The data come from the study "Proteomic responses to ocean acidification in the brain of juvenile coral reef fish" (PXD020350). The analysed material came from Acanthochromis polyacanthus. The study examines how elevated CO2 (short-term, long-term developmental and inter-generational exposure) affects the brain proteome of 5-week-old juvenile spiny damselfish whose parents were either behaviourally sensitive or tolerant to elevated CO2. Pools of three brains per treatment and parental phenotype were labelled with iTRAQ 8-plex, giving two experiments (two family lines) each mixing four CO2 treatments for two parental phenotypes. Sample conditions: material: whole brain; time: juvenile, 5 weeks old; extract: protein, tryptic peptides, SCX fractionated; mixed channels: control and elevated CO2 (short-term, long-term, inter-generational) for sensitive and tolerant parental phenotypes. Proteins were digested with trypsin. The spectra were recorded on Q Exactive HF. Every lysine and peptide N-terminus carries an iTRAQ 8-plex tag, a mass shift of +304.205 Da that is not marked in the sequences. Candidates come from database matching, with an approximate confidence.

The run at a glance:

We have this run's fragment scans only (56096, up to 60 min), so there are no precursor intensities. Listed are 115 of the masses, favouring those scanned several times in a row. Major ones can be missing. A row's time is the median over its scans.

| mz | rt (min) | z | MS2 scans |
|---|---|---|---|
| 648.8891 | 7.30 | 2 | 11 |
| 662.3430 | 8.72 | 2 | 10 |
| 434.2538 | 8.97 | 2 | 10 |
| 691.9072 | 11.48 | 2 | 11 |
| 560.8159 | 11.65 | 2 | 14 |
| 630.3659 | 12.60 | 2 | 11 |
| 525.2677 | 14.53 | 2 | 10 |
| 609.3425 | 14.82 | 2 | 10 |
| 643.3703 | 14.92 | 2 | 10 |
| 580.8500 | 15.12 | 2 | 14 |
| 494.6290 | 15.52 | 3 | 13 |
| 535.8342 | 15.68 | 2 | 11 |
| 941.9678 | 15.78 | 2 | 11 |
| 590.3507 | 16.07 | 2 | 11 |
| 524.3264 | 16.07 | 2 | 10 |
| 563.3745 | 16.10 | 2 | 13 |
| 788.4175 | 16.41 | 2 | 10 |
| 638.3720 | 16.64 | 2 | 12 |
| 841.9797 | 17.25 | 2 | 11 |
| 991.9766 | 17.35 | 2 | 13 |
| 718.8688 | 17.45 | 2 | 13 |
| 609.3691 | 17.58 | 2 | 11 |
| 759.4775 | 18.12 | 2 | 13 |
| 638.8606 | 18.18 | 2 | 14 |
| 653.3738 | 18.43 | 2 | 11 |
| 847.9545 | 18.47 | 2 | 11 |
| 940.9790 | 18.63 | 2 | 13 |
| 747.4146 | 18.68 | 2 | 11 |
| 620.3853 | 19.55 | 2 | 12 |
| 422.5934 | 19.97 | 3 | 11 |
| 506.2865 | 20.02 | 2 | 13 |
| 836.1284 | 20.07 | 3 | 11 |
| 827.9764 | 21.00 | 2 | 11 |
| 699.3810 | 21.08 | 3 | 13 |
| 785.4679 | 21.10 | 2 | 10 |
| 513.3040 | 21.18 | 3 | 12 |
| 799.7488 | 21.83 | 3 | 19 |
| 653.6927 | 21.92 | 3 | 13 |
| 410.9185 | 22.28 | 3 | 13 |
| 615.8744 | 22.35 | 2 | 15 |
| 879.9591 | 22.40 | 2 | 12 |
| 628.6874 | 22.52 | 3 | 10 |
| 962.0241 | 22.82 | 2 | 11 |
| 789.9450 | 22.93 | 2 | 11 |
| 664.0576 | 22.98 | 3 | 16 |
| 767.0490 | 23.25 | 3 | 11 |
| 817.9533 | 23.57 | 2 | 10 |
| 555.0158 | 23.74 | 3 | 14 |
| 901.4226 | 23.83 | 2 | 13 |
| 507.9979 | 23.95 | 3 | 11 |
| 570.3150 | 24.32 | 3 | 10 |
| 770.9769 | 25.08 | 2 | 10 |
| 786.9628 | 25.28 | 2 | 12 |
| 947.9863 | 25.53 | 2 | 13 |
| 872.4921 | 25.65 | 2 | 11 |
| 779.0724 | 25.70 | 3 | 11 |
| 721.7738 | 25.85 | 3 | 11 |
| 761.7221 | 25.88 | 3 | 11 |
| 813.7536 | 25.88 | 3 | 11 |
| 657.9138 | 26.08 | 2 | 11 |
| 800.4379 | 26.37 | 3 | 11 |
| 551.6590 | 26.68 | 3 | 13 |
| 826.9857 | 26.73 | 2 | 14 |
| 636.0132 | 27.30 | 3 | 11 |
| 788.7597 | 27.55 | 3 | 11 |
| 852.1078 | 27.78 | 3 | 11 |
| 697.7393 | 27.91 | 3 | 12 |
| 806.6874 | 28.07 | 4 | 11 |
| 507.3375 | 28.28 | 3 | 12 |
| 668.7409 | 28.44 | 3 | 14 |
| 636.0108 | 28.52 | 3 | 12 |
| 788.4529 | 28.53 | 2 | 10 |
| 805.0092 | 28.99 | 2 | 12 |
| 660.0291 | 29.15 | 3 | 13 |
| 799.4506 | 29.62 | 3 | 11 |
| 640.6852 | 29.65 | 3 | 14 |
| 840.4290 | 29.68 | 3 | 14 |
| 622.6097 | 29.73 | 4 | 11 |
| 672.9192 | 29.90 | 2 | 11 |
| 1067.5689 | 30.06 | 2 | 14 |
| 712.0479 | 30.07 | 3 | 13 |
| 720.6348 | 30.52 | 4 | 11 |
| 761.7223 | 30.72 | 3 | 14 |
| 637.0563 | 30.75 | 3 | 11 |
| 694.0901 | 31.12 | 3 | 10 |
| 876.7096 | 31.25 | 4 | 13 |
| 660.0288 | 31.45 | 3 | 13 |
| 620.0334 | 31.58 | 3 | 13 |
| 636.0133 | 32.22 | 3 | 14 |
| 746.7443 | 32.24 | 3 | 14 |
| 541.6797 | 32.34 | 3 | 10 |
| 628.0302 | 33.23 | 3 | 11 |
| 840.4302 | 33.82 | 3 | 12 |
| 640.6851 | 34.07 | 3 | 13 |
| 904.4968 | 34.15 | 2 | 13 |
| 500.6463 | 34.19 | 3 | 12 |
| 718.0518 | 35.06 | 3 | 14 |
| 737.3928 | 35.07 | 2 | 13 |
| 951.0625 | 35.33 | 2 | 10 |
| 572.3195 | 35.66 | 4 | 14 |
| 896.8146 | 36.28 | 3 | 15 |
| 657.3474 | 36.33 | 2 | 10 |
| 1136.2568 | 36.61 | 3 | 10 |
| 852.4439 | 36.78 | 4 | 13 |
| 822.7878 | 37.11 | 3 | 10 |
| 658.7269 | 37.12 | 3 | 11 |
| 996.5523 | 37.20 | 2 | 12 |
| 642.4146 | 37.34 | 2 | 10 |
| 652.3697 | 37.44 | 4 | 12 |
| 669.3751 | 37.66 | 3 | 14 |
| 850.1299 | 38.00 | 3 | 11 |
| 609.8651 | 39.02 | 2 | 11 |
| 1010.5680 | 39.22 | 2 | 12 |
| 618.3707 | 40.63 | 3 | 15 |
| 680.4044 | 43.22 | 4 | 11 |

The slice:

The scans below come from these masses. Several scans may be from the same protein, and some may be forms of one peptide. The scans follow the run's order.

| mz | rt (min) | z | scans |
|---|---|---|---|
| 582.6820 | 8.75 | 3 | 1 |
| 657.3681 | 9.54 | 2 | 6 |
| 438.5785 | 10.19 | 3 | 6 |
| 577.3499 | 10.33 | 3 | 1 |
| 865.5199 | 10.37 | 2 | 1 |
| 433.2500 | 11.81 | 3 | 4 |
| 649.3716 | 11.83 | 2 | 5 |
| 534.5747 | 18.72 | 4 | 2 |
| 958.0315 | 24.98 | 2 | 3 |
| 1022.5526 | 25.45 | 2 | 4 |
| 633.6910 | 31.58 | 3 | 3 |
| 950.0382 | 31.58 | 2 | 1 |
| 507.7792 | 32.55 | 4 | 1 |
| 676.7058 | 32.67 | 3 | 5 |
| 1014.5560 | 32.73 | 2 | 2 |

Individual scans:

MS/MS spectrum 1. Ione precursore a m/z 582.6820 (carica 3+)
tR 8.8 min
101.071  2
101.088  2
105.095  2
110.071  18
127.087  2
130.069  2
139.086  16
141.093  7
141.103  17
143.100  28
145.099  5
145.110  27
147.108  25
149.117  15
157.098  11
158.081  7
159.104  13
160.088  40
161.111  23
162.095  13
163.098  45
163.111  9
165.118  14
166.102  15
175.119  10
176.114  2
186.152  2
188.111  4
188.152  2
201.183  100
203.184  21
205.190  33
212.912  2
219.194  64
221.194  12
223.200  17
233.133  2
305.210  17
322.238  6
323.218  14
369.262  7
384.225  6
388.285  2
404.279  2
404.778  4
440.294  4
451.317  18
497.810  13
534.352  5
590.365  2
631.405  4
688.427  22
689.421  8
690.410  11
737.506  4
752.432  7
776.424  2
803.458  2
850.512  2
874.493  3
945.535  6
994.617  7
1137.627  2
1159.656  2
Possible sequences:
1. KAADGPM(ox)K | 90%
Fragment annotation:
305.21: cleaved tag
369.26: b1 2+
404.78: b2 2+
440.29: b3 2+
451.32: y1
497.81: b4 2+
534.35: y2-CH4SO
631.41: y3-CH4SO
688.43: y4-CH4SO
737.51: b1
752.43: y4
803.46: y5-CH4SO
874.49: y6-CH4SO
945.54: y7-CH4SO
994.62: b4

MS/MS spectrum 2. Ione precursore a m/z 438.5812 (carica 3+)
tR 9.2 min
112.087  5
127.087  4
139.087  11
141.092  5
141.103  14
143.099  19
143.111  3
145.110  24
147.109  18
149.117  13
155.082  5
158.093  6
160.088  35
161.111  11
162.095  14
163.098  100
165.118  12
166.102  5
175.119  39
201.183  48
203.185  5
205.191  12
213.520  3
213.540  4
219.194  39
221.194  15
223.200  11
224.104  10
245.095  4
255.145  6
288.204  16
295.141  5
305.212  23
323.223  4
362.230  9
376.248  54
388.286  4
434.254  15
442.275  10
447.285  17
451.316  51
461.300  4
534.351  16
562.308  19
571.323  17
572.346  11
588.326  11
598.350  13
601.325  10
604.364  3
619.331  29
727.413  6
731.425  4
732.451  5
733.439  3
Possible sequences:
1. AADGPM(ox)K | 99%
Fragment annotation:
305.21: cleaved tag
376.25: b1
447.29: b2
451.32: y1
534.35: y2-CH4SO
562.31: b3
598.35: y2
601.33: b4-H2O
619.33: b4

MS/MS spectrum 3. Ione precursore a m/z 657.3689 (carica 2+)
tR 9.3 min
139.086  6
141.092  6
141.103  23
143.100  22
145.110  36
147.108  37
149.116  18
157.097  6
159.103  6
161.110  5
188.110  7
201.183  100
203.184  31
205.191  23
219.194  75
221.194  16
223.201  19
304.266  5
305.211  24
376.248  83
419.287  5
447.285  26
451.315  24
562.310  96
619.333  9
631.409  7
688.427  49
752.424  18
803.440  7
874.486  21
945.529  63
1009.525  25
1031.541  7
Same neutral mass as scan 2, at another charge and at about the same time. The peaks in common include that scan's b1, b2, b3, b4 and y1.
Possible sequences:
1. AADGPM(ox)K | 99%
Fragment annotation:
305.21: cleaved tag
376.25: b1
419.29: a2
447.29: b2
451.32: y1
562.31: b3
619.33: b4
631.41: y3-CH4SO
688.43: y4-CH4SO
752.42: y4
874.49: y6-CH4SO

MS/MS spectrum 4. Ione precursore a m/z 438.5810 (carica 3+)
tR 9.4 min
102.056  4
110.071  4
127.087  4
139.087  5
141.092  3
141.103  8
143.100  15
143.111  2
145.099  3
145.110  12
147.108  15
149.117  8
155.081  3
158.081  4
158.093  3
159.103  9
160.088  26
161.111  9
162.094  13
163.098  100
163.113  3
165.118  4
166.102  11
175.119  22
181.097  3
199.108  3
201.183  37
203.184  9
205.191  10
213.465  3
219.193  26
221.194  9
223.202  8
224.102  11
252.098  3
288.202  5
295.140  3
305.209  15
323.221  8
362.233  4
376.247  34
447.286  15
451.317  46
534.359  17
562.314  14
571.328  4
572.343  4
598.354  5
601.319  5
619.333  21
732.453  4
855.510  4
The same precursor as scan 2 and at about the same time. The peaks in common include scan 2's b1, b2, b3, b4, y1 and y2.
Possible sequences:
1. AADGPM(ox)K | 99%
Fragment annotation:
376.25: b1
447.29: b2
451.32: y1
562.31: b3
598.35: y2
601.32: b4-H2O
619.33: b4

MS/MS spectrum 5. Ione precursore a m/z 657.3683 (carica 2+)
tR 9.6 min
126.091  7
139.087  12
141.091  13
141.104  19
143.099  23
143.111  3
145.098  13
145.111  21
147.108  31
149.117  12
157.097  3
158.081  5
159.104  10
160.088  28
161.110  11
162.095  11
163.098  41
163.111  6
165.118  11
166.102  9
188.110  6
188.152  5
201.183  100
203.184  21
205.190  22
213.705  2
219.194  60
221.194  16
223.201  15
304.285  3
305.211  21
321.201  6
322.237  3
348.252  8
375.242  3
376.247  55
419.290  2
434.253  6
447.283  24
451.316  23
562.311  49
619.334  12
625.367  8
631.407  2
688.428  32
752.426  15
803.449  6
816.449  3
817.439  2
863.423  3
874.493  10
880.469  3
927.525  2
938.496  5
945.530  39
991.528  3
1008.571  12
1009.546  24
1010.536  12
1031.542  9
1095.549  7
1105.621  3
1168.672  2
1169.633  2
Same neutral mass as scan 2, at another charge and at about the same time. Recurring here: that scan's b1, b2, b3, b4 and y1.
Possible sequences:
1. AADGPM(ox)K | 99%
Fragment annotation:
305.21: cleaved tag
348.25: a1
376.25: b1
419.29: a2
447.28: b2
451.32: y1
562.31: b3
619.33: b4
625.37: prec-CH4SO 2+
631.41: y3-CH4SO
688.43: y4-CH4SO
752.43: y4
803.45: y5-CH4SO
863.42: b6
874.49: y6-CH4SO
938.50: y6

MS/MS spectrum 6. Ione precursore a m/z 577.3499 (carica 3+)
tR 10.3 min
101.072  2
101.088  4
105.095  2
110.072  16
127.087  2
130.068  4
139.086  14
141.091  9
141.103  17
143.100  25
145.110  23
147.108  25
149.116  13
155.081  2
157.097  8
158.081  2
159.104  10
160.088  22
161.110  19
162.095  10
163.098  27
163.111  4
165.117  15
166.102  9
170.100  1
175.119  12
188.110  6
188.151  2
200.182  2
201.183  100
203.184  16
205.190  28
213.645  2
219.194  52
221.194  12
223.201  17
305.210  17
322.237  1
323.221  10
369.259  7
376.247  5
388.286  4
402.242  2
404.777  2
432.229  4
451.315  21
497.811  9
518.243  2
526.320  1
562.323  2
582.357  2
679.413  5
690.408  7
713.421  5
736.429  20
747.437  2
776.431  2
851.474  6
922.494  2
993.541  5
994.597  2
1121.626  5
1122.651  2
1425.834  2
Relative to scan 1, this peptide measures about 16.00 Da lighter. The peaks in common include that scan's b1 2+, b2 2+, b4, b4 2+ and y1. Shifted by that mass: that scan's y4 to 736.43.
Possible sequences:
1. KAADGPMK | 90%
Fragment annotation:
305.21: cleaved tag
369.26: b1 2+
404.78: b2 2+
451.32: y1
497.81: b4 2+
526.32: b5 2+
582.36: y2
679.41: y3
736.43: y4
922.49: y6
993.54: y7
994.60: b4

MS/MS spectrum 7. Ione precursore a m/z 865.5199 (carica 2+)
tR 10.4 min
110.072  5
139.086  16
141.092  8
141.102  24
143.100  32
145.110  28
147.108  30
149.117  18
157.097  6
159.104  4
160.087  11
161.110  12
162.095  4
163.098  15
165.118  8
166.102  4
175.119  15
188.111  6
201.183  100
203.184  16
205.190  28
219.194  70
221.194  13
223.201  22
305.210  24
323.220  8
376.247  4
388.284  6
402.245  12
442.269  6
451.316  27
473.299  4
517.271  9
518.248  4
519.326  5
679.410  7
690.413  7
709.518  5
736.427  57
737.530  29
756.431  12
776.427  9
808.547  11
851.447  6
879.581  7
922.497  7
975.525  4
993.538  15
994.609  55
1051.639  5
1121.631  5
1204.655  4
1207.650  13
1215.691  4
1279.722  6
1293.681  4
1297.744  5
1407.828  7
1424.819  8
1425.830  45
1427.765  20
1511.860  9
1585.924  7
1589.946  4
Same neutral mass as scan 6, at another charge and at about the same time. Shared peaks include that scan's b4, y1, y3, y4, y6 and y7.
Possible sequences:
1. KAADGPMK | 99%
Fragment annotation:
305.21: cleaved tag
451.32: y1
679.41: y3
709.52: a1
736.43: y4
808.55: b2
851.45: y5
879.58: b3
922.50: y6
975.53: y7-H2O
993.54: y7
994.61: b4
1051.64: b5
1279.72: b7

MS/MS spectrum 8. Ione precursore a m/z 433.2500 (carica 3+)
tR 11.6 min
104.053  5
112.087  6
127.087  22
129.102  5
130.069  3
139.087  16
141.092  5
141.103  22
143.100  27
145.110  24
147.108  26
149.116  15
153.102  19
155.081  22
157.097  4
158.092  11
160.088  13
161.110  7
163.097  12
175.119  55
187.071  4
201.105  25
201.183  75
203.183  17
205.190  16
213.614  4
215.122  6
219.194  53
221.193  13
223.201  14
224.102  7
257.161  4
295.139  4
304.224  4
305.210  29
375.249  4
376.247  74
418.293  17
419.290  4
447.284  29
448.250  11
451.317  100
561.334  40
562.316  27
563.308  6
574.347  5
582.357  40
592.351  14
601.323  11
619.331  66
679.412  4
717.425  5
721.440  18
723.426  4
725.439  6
Relative to scan 4, the neutral mass is about 15.99 Da lighter. Recurring here: that scan's b1, b2, b3, b4 and y1. Moved by the same mass: that scan's y2 to 582.36.
Possible sequences:
1. AADGPMK | 99%
Fragment annotation:
104.05: imm. M
305.21: cleaved tag
376.25: b1
419.29: a2
447.28: b2
451.32: y1
562.32: b3
582.36: y2
601.32: b4-H2O
619.33: b4
679.41: y3

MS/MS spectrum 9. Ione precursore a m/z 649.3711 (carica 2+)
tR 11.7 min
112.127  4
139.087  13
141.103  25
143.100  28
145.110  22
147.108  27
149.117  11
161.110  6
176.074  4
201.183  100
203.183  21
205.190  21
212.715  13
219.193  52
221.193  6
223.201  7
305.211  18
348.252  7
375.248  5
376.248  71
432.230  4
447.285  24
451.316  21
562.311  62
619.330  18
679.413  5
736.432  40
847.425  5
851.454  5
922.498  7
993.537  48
The same neutral mass as scan 8, in a different charge state and at about the same time. The peaks in common include that scan's b1, b2, b3, b4, y1 and y3.
Possible sequences:
1. AADGPMK | 99%
Fragment annotation:
305.21: cleaved tag
348.25: a1
376.25: b1
447.29: b2
451.32: y1
562.31: b3
619.33: b4
679.41: y3
736.43: y4
847.43: b6
851.45: y5
922.50: y6

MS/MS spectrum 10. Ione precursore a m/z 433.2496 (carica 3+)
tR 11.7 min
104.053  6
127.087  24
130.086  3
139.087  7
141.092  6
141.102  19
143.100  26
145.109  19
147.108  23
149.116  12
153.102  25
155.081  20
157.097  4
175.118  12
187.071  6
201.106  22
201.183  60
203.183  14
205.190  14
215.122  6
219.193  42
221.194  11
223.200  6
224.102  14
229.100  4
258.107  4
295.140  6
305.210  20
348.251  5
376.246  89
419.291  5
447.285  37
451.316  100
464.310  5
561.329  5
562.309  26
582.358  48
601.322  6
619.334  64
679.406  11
The same neutral mass as scan 9, in a different charge state and at about the same time. The peaks in common include scan 9's b1, b2, b3, b4, y1 and y3.
Possible sequences:
1. AADGPMK | 99%
Fragment annotation:
104.05: imm. M
127.09: internal GP-CO
155.08: internal GP
187.07: internal AD
201.11: internal PM-CO
229.10: internal PM
305.21: cleaved tag
348.25: a1
376.25: b1
419.29: a2
447.29: b2
451.32: y1
562.31: b3
582.36: y2
601.32: b4-H2O
619.33: b4
679.41: y3

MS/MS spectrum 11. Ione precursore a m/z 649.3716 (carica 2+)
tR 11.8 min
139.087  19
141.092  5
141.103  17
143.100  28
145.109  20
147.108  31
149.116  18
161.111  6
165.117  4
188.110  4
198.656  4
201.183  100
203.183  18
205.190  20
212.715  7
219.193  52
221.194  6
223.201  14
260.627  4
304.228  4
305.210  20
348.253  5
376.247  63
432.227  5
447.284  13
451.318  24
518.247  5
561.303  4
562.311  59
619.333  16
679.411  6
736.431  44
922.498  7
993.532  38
Same neutral mass as scan 8, at another charge and at about the same time. The peaks in common include that scan's b1, b2, b3, b4, y1 and y3.
Possible sequences:
1. AADGPMK | 99%
Fragment annotation:
305.21: cleaved tag
348.25: a1
376.25: b1
447.28: b2
451.32: y1
562.31: b3
619.33: b4
679.41: y3
736.43: y4
922.50: y6

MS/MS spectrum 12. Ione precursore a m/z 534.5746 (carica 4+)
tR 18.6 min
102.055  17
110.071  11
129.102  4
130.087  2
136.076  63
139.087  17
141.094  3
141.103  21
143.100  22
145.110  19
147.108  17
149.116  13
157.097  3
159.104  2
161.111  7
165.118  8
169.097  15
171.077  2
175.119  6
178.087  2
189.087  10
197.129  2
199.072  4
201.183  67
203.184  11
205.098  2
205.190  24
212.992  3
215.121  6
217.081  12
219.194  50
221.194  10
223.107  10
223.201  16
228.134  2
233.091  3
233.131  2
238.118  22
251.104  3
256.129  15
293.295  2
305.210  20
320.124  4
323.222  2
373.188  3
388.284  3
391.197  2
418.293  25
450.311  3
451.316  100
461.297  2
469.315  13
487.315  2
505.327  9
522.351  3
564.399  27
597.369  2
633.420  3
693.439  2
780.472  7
Possible sequences:
1. LSKPASYSEIK | 99%
Fragment annotation:
102.06: imm. E
136.08: imm. Y
238.12: internal PAS-H2O
256.13: internal PAS
305.21: cleaved tag
418.29: b1
451.32: y1
469.32: b3 2+
487.32: b2-H2O
505.33: b2
564.40: y2
693.44: y3
780.47: y4

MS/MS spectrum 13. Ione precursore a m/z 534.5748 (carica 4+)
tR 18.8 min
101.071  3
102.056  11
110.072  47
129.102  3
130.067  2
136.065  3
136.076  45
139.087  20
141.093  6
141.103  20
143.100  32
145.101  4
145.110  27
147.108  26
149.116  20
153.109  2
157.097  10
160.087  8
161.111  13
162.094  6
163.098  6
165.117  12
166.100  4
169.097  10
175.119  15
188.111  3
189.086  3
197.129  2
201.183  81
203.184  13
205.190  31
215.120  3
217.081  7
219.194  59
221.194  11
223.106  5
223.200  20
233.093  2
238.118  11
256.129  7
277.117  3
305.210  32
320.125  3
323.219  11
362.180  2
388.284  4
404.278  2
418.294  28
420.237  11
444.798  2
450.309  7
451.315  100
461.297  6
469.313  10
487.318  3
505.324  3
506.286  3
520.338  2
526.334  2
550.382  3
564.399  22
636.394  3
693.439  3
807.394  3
The same precursor as scan 12 and at about the same time. Shared peaks include scan 12's b1, b2, b3 2+, y1, y2 and y3.
Possible sequences:
1. LSKPASYSEIK | 99%
Fragment annotation:
102.06: imm. E
136.08: imm. Y
238.12: internal PAS-H2O
256.13: internal PAS
305.21: cleaved tag
418.29: b1
451.32: y1
469.31: b3 2+
487.32: b2-H2O
505.32: b2
564.40: y2
693.44: y3

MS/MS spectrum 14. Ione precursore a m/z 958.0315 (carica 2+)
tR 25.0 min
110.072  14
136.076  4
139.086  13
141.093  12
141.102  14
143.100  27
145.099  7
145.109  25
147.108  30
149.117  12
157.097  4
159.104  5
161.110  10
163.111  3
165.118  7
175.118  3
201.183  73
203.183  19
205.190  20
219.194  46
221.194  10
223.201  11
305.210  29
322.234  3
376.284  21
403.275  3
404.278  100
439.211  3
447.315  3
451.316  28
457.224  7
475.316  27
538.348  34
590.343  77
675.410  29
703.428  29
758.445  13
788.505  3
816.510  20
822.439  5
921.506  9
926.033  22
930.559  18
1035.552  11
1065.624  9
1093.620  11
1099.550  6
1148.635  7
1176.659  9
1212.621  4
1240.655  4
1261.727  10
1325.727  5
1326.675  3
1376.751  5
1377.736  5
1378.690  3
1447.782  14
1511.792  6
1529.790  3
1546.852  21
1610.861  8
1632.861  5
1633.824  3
Possible sequences:
1. VADLLNYM(ox)HSK | 99%
Fragment annotation:
110.07: imm. H
136.08: imm. Y
305.21: cleaved tag
376.28: a1
404.28: b1
447.32: a2
451.32: y1
475.32: b2
538.35: y2
590.34: b3
675.41: y3
703.43: b4
758.45: y4-CH4SO
816.51: b5
822.44: y4
921.51: y5-CH4SO
926.03: prec-CH4SO 2+
930.56: b6
1035.55: y6-CH4SO
1065.62: a7
1093.62: b7
1099.55: y6
1148.64: y7-CH4SO
1176.66: b8-CH4SO
1212.62: y7
1240.66: b8
1261.73: y8-CH4SO
1325.73: y8
1376.75: y9-CH4SO
1377.74: b9
1447.78: y10-CH4SO
1511.79: y10

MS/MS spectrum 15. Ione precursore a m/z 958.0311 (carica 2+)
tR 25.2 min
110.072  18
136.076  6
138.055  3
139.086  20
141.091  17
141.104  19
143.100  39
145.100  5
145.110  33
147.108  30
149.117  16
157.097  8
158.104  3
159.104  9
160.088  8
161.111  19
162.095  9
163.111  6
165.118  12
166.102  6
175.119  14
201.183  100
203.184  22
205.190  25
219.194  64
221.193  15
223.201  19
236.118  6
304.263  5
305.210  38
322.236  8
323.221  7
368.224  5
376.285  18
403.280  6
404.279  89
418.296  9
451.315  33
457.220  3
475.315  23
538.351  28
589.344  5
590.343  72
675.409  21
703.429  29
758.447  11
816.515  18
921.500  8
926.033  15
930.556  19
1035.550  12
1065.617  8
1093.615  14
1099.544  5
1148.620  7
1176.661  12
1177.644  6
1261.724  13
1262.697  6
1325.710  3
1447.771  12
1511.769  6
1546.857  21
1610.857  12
Same precursor as scan 14 and at about the same time. Recurring here: scan 14's b6, b7, y1, y2, y3, y6, y8 and y10.
Possible sequences:
1. VADLLNYM(ox)HSK | 99%
Fragment annotation:
110.07: imm. H
136.08: imm. Y
305.21: cleaved tag
376.29: a1
404.28: b1
451.32: y1
475.32: b2
538.35: y2
590.34: b3
675.41: y3
703.43: b4
758.45: y4-CH4SO
816.52: b5
921.50: y5-CH4SO
926.03: prec-CH4SO 2+
930.56: b6
1035.55: y6-CH4SO
1065.62: a7
1093.62: b7
1099.54: y6
1325.71: y8
1447.77: y10-CH4SO
1511.77: y10

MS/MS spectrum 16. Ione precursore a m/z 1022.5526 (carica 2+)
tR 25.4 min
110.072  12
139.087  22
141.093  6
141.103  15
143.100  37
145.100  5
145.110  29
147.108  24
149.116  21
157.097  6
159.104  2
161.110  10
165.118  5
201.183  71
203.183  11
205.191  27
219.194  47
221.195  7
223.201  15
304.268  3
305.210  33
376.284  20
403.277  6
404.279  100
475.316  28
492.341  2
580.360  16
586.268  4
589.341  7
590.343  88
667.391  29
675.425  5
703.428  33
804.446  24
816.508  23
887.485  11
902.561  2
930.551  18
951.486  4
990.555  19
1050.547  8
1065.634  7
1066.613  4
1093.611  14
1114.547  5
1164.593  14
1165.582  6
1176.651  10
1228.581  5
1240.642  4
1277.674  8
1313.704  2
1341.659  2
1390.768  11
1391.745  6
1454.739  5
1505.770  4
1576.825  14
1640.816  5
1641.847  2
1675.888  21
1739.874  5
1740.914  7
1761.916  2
Compared with scan 14, this peptide measures about 129.04 Da heavier. Shared peaks include scan 14's b1, b2, b3, b4, b5, b6, b7 and b8. Shifted by that mass: scan 14's y1 to 580.36 (y2 here), y2 to 667.39 (y3 here), y3 to 804.45 (y4 here), y4 to 951.49 (y5 here), y6 to 1228.58 (y7 here).
Possible sequences:
1. VADLLNYM(ox)HSKE | 99%
Fragment annotation:
110.07: imm. H
305.21: cleaved tag
376.28: a1
404.28: b1
475.32: b2
580.36: y2
590.34: b3
667.39: y3
703.43: b4
804.45: y4
816.51: b5
887.49: y5-CH4SO
902.56: a6
930.55: b6
951.49: y5
990.56: prec-CH4SO 2+
1050.55: y6-CH4SO
1093.61: b7
1114.55: y6
1164.59: y7-CH4SO
1176.65: b8-CH4SO
1228.58: y7
1240.64: b8
1277.67: y8-CH4SO
1313.70: b9-CH4SO
1341.66: y8
1454.74: y9
1576.83: y11-CH4SO
1640.82: y11

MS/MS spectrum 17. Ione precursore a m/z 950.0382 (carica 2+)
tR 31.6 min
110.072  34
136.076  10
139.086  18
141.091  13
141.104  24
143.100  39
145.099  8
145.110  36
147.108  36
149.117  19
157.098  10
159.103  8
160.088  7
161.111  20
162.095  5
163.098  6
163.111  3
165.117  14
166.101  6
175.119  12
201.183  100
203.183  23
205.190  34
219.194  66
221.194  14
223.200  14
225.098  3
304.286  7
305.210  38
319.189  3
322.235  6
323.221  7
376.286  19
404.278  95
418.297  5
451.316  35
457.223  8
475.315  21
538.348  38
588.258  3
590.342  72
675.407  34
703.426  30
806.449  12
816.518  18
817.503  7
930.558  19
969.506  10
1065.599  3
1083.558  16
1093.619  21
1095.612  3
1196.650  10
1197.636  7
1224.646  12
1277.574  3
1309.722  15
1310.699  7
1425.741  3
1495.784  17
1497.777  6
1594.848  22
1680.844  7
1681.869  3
Compared with scan 15, the neutral mass is about 15.99 Da lighter. The peaks in common include scan 15's b3, b4, b5, b6, b7, y1, y2 and y3. Moved by the same mass: that scan's y6 to 1083.56, y8 to 1309.72, y10 to 1495.78.
Possible sequences:
1. VADLLNYMHSK | 99%
Fragment annotation:
110.07: imm. H
136.08: imm. Y
225.10: internal HS
305.21: cleaved tag
376.29: a1
404.28: b1
451.32: y1
475.32: b2
538.35: y2
590.34: b3
675.41: y3
703.43: b4
806.45: y4
816.52: b5
930.56: b6
969.51: y5
1083.56: y6
1093.62: b7
1196.65: y7
1224.65: b8
1309.72: y8
1495.78: y10

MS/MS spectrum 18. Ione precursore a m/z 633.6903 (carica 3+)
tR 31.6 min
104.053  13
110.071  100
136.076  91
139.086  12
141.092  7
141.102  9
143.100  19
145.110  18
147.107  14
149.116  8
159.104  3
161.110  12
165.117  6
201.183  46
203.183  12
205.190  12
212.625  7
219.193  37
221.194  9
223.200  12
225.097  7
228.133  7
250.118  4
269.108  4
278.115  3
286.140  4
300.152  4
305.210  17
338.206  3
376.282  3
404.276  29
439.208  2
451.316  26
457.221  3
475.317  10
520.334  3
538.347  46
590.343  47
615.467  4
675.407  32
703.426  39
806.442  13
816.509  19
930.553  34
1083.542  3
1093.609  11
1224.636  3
The same neutral mass as scan 17, at another charge and at about the same time. Shared peaks include that scan's b5, b6, b7, y1, y2, y3, y4 and y6.
Possible sequences:
1. VADLLNYMHSK | 99%
Fragment annotation:
104.05: imm. M
110.07: imm. H
136.08: imm. Y
225.10: internal HS
228.13: internal LN
250.12: internal NY-CO
278.12: internal NY
300.15: internal ADL
305.21: cleaved tag
338.21: y3 2+
376.28: a1
404.28: b1
451.32: y1
475.32: b2
520.33: y2-H2O
538.35: y2
590.34: b3
675.41: y3
703.43: b4
806.44: y4
816.51: b5
930.55: b6
1083.54: y6
1093.61: b7

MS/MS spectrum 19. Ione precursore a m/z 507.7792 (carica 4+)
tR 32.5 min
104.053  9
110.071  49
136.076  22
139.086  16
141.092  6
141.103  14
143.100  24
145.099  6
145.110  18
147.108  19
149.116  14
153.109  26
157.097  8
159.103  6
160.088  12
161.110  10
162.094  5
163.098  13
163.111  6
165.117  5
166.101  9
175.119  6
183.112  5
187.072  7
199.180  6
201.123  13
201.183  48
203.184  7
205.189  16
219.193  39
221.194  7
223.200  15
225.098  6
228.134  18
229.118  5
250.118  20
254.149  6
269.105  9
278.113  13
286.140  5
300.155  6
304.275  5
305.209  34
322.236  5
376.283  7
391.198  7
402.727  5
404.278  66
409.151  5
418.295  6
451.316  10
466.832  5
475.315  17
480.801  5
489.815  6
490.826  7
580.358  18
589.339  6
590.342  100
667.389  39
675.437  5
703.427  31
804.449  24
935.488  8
Relative to scan 16, the neutral mass is about 16.00 Da lighter. The peaks in common include scan 16's b1, b2, b3, b4, y2, y3 and y4. Moved by the same mass: scan 16's y5 to 935.49.
Possible sequences:
1. VADLLNYMHSKE | 99%
Fragment annotation:
104.05: imm. M
110.07: imm. H
136.08: imm. Y
187.07: internal AD
201.12: internal DL-CO
225.10: internal HS
228.13: internal LN
229.12: internal DL
250.12: internal NY-CO
269.11: internal MH
278.11: internal NY
300.16: internal ADL
305.21: cleaved tag
376.28: a1
391.20: internal LNY
402.73: y4 2+
404.28: b1
409.15: internal NYM
475.32: b2
580.36: y2
590.34: b3
667.39: y3
703.43: b4
804.45: y4
935.49: y5

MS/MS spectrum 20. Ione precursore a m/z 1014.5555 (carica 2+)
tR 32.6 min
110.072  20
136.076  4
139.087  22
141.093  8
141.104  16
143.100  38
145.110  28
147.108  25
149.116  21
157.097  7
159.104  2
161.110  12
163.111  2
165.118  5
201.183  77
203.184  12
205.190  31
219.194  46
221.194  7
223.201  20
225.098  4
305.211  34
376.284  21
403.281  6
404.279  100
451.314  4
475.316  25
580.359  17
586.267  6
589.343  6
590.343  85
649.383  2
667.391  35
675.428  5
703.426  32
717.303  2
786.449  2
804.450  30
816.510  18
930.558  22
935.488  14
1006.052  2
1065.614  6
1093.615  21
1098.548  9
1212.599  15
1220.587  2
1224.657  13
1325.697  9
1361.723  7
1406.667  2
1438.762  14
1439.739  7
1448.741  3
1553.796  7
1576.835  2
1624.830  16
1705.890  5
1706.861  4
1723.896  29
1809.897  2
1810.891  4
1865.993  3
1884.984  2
The same neutral mass as scan 19, at another charge and at about the same time. Recurring here: scan 19's b1, b2, b3, b4, y2, y3, y4 and y5.
Possible sequences:
1. VADLLNYMHSKE | 99%
Fragment annotation:
110.07: imm. H
136.08: imm. Y
225.10: internal HS
305.21: cleaved tag
376.28: a1
404.28: b1
475.32: b2
580.36: y2
590.34: b3
649.38: y3-H2O
667.39: y3
675.43: a4
703.43: b4
804.45: y4
816.51: b5
930.56: b6
935.49: y5
1093.62: b7
1098.55: y6
1212.60: y7
1224.66: b8
1361.72: b9
1438.76: y9
1448.74: b10
1553.80: y10
1624.83: y11

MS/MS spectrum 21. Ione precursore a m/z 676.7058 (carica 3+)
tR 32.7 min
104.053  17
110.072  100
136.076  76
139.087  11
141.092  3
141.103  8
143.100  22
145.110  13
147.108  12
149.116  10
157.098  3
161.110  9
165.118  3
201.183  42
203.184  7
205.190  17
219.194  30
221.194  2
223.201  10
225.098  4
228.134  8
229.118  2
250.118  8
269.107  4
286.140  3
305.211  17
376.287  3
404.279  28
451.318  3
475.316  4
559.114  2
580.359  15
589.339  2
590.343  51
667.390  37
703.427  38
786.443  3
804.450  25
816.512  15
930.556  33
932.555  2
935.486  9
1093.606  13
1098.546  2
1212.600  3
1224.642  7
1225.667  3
Same neutral mass as scan 20, at another charge and at about the same time. Shared peaks include scan 20's b7, b8, y2, y3, y4, y5, y6 and y7.
Possible sequences:
1. VADLLNYMHSKE | 99%
Fragment annotation:
104.05: imm. M
110.07: imm. H
136.08: imm. Y
225.10: internal HS
228.13: internal LN
229.12: internal DL
269.11: internal MH
305.21: cleaved tag
376.29: a1
404.28: b1
475.32: b2
580.36: y2
590.34: b3
667.39: y3
703.43: b4
786.44: y4-H2O
804.45: y4
816.51: b5
930.56: b6
935.49: y5
1093.61: b7
1098.55: y6
1212.60: y7
1224.64: b8

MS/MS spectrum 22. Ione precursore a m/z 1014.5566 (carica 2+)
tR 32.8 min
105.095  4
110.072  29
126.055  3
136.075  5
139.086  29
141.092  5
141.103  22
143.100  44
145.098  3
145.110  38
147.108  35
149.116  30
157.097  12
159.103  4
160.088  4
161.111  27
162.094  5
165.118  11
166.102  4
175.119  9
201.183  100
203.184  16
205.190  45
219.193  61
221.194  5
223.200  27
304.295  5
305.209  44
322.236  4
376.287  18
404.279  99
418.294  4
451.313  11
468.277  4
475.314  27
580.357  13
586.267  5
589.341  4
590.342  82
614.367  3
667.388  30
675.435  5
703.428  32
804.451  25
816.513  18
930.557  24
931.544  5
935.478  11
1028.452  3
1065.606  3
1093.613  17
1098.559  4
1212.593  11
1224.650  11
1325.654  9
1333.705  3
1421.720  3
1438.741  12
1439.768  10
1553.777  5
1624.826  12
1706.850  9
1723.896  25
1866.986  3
Same precursor as scan 20 and at about the same time. The peaks in common include scan 20's y3, y4, y5, y6, y7, y9, y10 and y11.
Possible sequences:
1. VADLLNYMHSKE | 99%
Fragment annotation:
110.07: imm. H
136.08: imm. Y
305.21: cleaved tag
376.29: a1
404.28: b1
475.31: b2
580.36: y2
590.34: b3
667.39: y3
675.44: a4
703.43: b4
804.45: y4
816.51: b5
930.56: b6
935.48: y5
1093.61: b7
1098.56: y6
1212.59: y7
1224.65: b8
1325.65: y8
1421.72: y9-NH3
1438.74: y9
1553.78: y10
1624.83: y11

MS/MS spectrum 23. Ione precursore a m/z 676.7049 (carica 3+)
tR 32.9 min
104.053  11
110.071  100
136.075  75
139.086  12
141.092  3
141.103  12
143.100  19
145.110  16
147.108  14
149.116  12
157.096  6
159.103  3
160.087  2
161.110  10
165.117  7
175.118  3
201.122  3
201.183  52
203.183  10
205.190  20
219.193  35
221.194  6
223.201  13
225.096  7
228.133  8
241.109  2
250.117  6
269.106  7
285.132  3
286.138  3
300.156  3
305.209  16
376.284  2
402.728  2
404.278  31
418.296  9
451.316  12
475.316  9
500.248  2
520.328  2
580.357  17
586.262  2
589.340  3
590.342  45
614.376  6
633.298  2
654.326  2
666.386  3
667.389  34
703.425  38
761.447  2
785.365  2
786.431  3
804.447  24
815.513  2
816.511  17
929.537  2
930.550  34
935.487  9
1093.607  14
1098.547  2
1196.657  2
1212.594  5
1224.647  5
The same precursor as scan 21 and at about the same time. Recurring here: that scan's b7, b8, y2, y3, y4, y5, y6 and y7.
Possible sequences:
1. VADLLNYMHSKE | 99%
Fragment annotation:
104.05: imm. M
110.07: imm. H
136.08: imm. Y
225.10: internal HS
228.13: internal LN
241.11: internal MH-CO
269.11: internal MH
300.16: internal ADL
305.21: cleaved tag
376.28: a1
402.73: y4 2+
404.28: b1
475.32: b2
580.36: y2
590.34: b3
667.39: y3
703.43: b4
786.43: y4-H2O
804.45: y4
816.51: b5
930.55: b6
935.49: y5
1093.61: b7
1098.55: y6
1196.66: a8
1212.59: y7
1224.65: b8

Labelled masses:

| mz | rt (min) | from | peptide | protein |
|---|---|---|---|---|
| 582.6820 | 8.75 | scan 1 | KAADGPM(ox)K | Glyceraldehyde-3-phosphate dehydrogenase (A0A3Q1FAW6) |
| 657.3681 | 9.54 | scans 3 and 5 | AADGPM(ox)K | Glyceraldehyde-3-phosphate dehydrogenase (A0A3Q1FAW6) |
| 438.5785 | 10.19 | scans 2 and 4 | AADGPM(ox)K | Glyceraldehyde-3-phosphate dehydrogenase (A0A3Q1FAW6) |
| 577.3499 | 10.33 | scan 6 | KAADGPMK | Glyceraldehyde-3-phosphate dehydrogenase (A0A3Q1FAW6) |
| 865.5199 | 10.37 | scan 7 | KAADGPMK | Glyceraldehyde-3-phosphate dehydrogenase (A0A3Q1FAW6) |
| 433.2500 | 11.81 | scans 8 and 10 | AADGPMK | Glyceraldehyde-3-phosphate dehydrogenase (A0A3Q1FAW6) |
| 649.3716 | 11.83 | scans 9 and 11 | AADGPMK | Glyceraldehyde-3-phosphate dehydrogenase (A0A3Q1FAW6) |
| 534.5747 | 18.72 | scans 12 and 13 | LSKPASYSEIK | Glyceraldehyde-3-phosphate dehydrogenase (A0A3Q1FAW6) |
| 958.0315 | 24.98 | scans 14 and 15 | VADLLNYM(ox)HSK | Glyceraldehyde-3-phosphate dehydrogenase (A0A3Q1FAW6) |
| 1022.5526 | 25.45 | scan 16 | VADLLNYM(ox)HSKE | Glyceraldehyde-3-phosphate dehydrogenase (A0A3Q1FAW6) |
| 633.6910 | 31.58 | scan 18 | VADLLNYMHSK | Glyceraldehyde-3-phosphate dehydrogenase (A0A3Q1FAW6) |
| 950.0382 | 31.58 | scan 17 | VADLLNYMHSK | Glyceraldehyde-3-phosphate dehydrogenase (A0A3Q1FAW6) |
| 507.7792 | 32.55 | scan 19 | VADLLNYMHSKE | Glyceraldehyde-3-phosphate dehydrogenase (A0A3Q1FAW6) |
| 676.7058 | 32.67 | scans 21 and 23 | VADLLNYMHSKE | Glyceraldehyde-3-phosphate dehydrogenase (A0A3Q1FAW6) |
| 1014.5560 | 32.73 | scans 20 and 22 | VADLLNYMHSKE | Glyceraldehyde-3-phosphate dehydrogenase (A0A3Q1FAW6) |

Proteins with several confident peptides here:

- Scans 1, 2, 3, 4, 5, 6, 7, 8, 9, 10, 11, 12, 13, 14, 15, 16, 17, 18, 19, 20, 21, 22 and 23: 5 peptides of Glyceraldehyde-3-phosphate dehydrogenase (A0A3Q1FAW6). These scans cover residues 249-259, 264-271 and 324-335 of its 335 residues.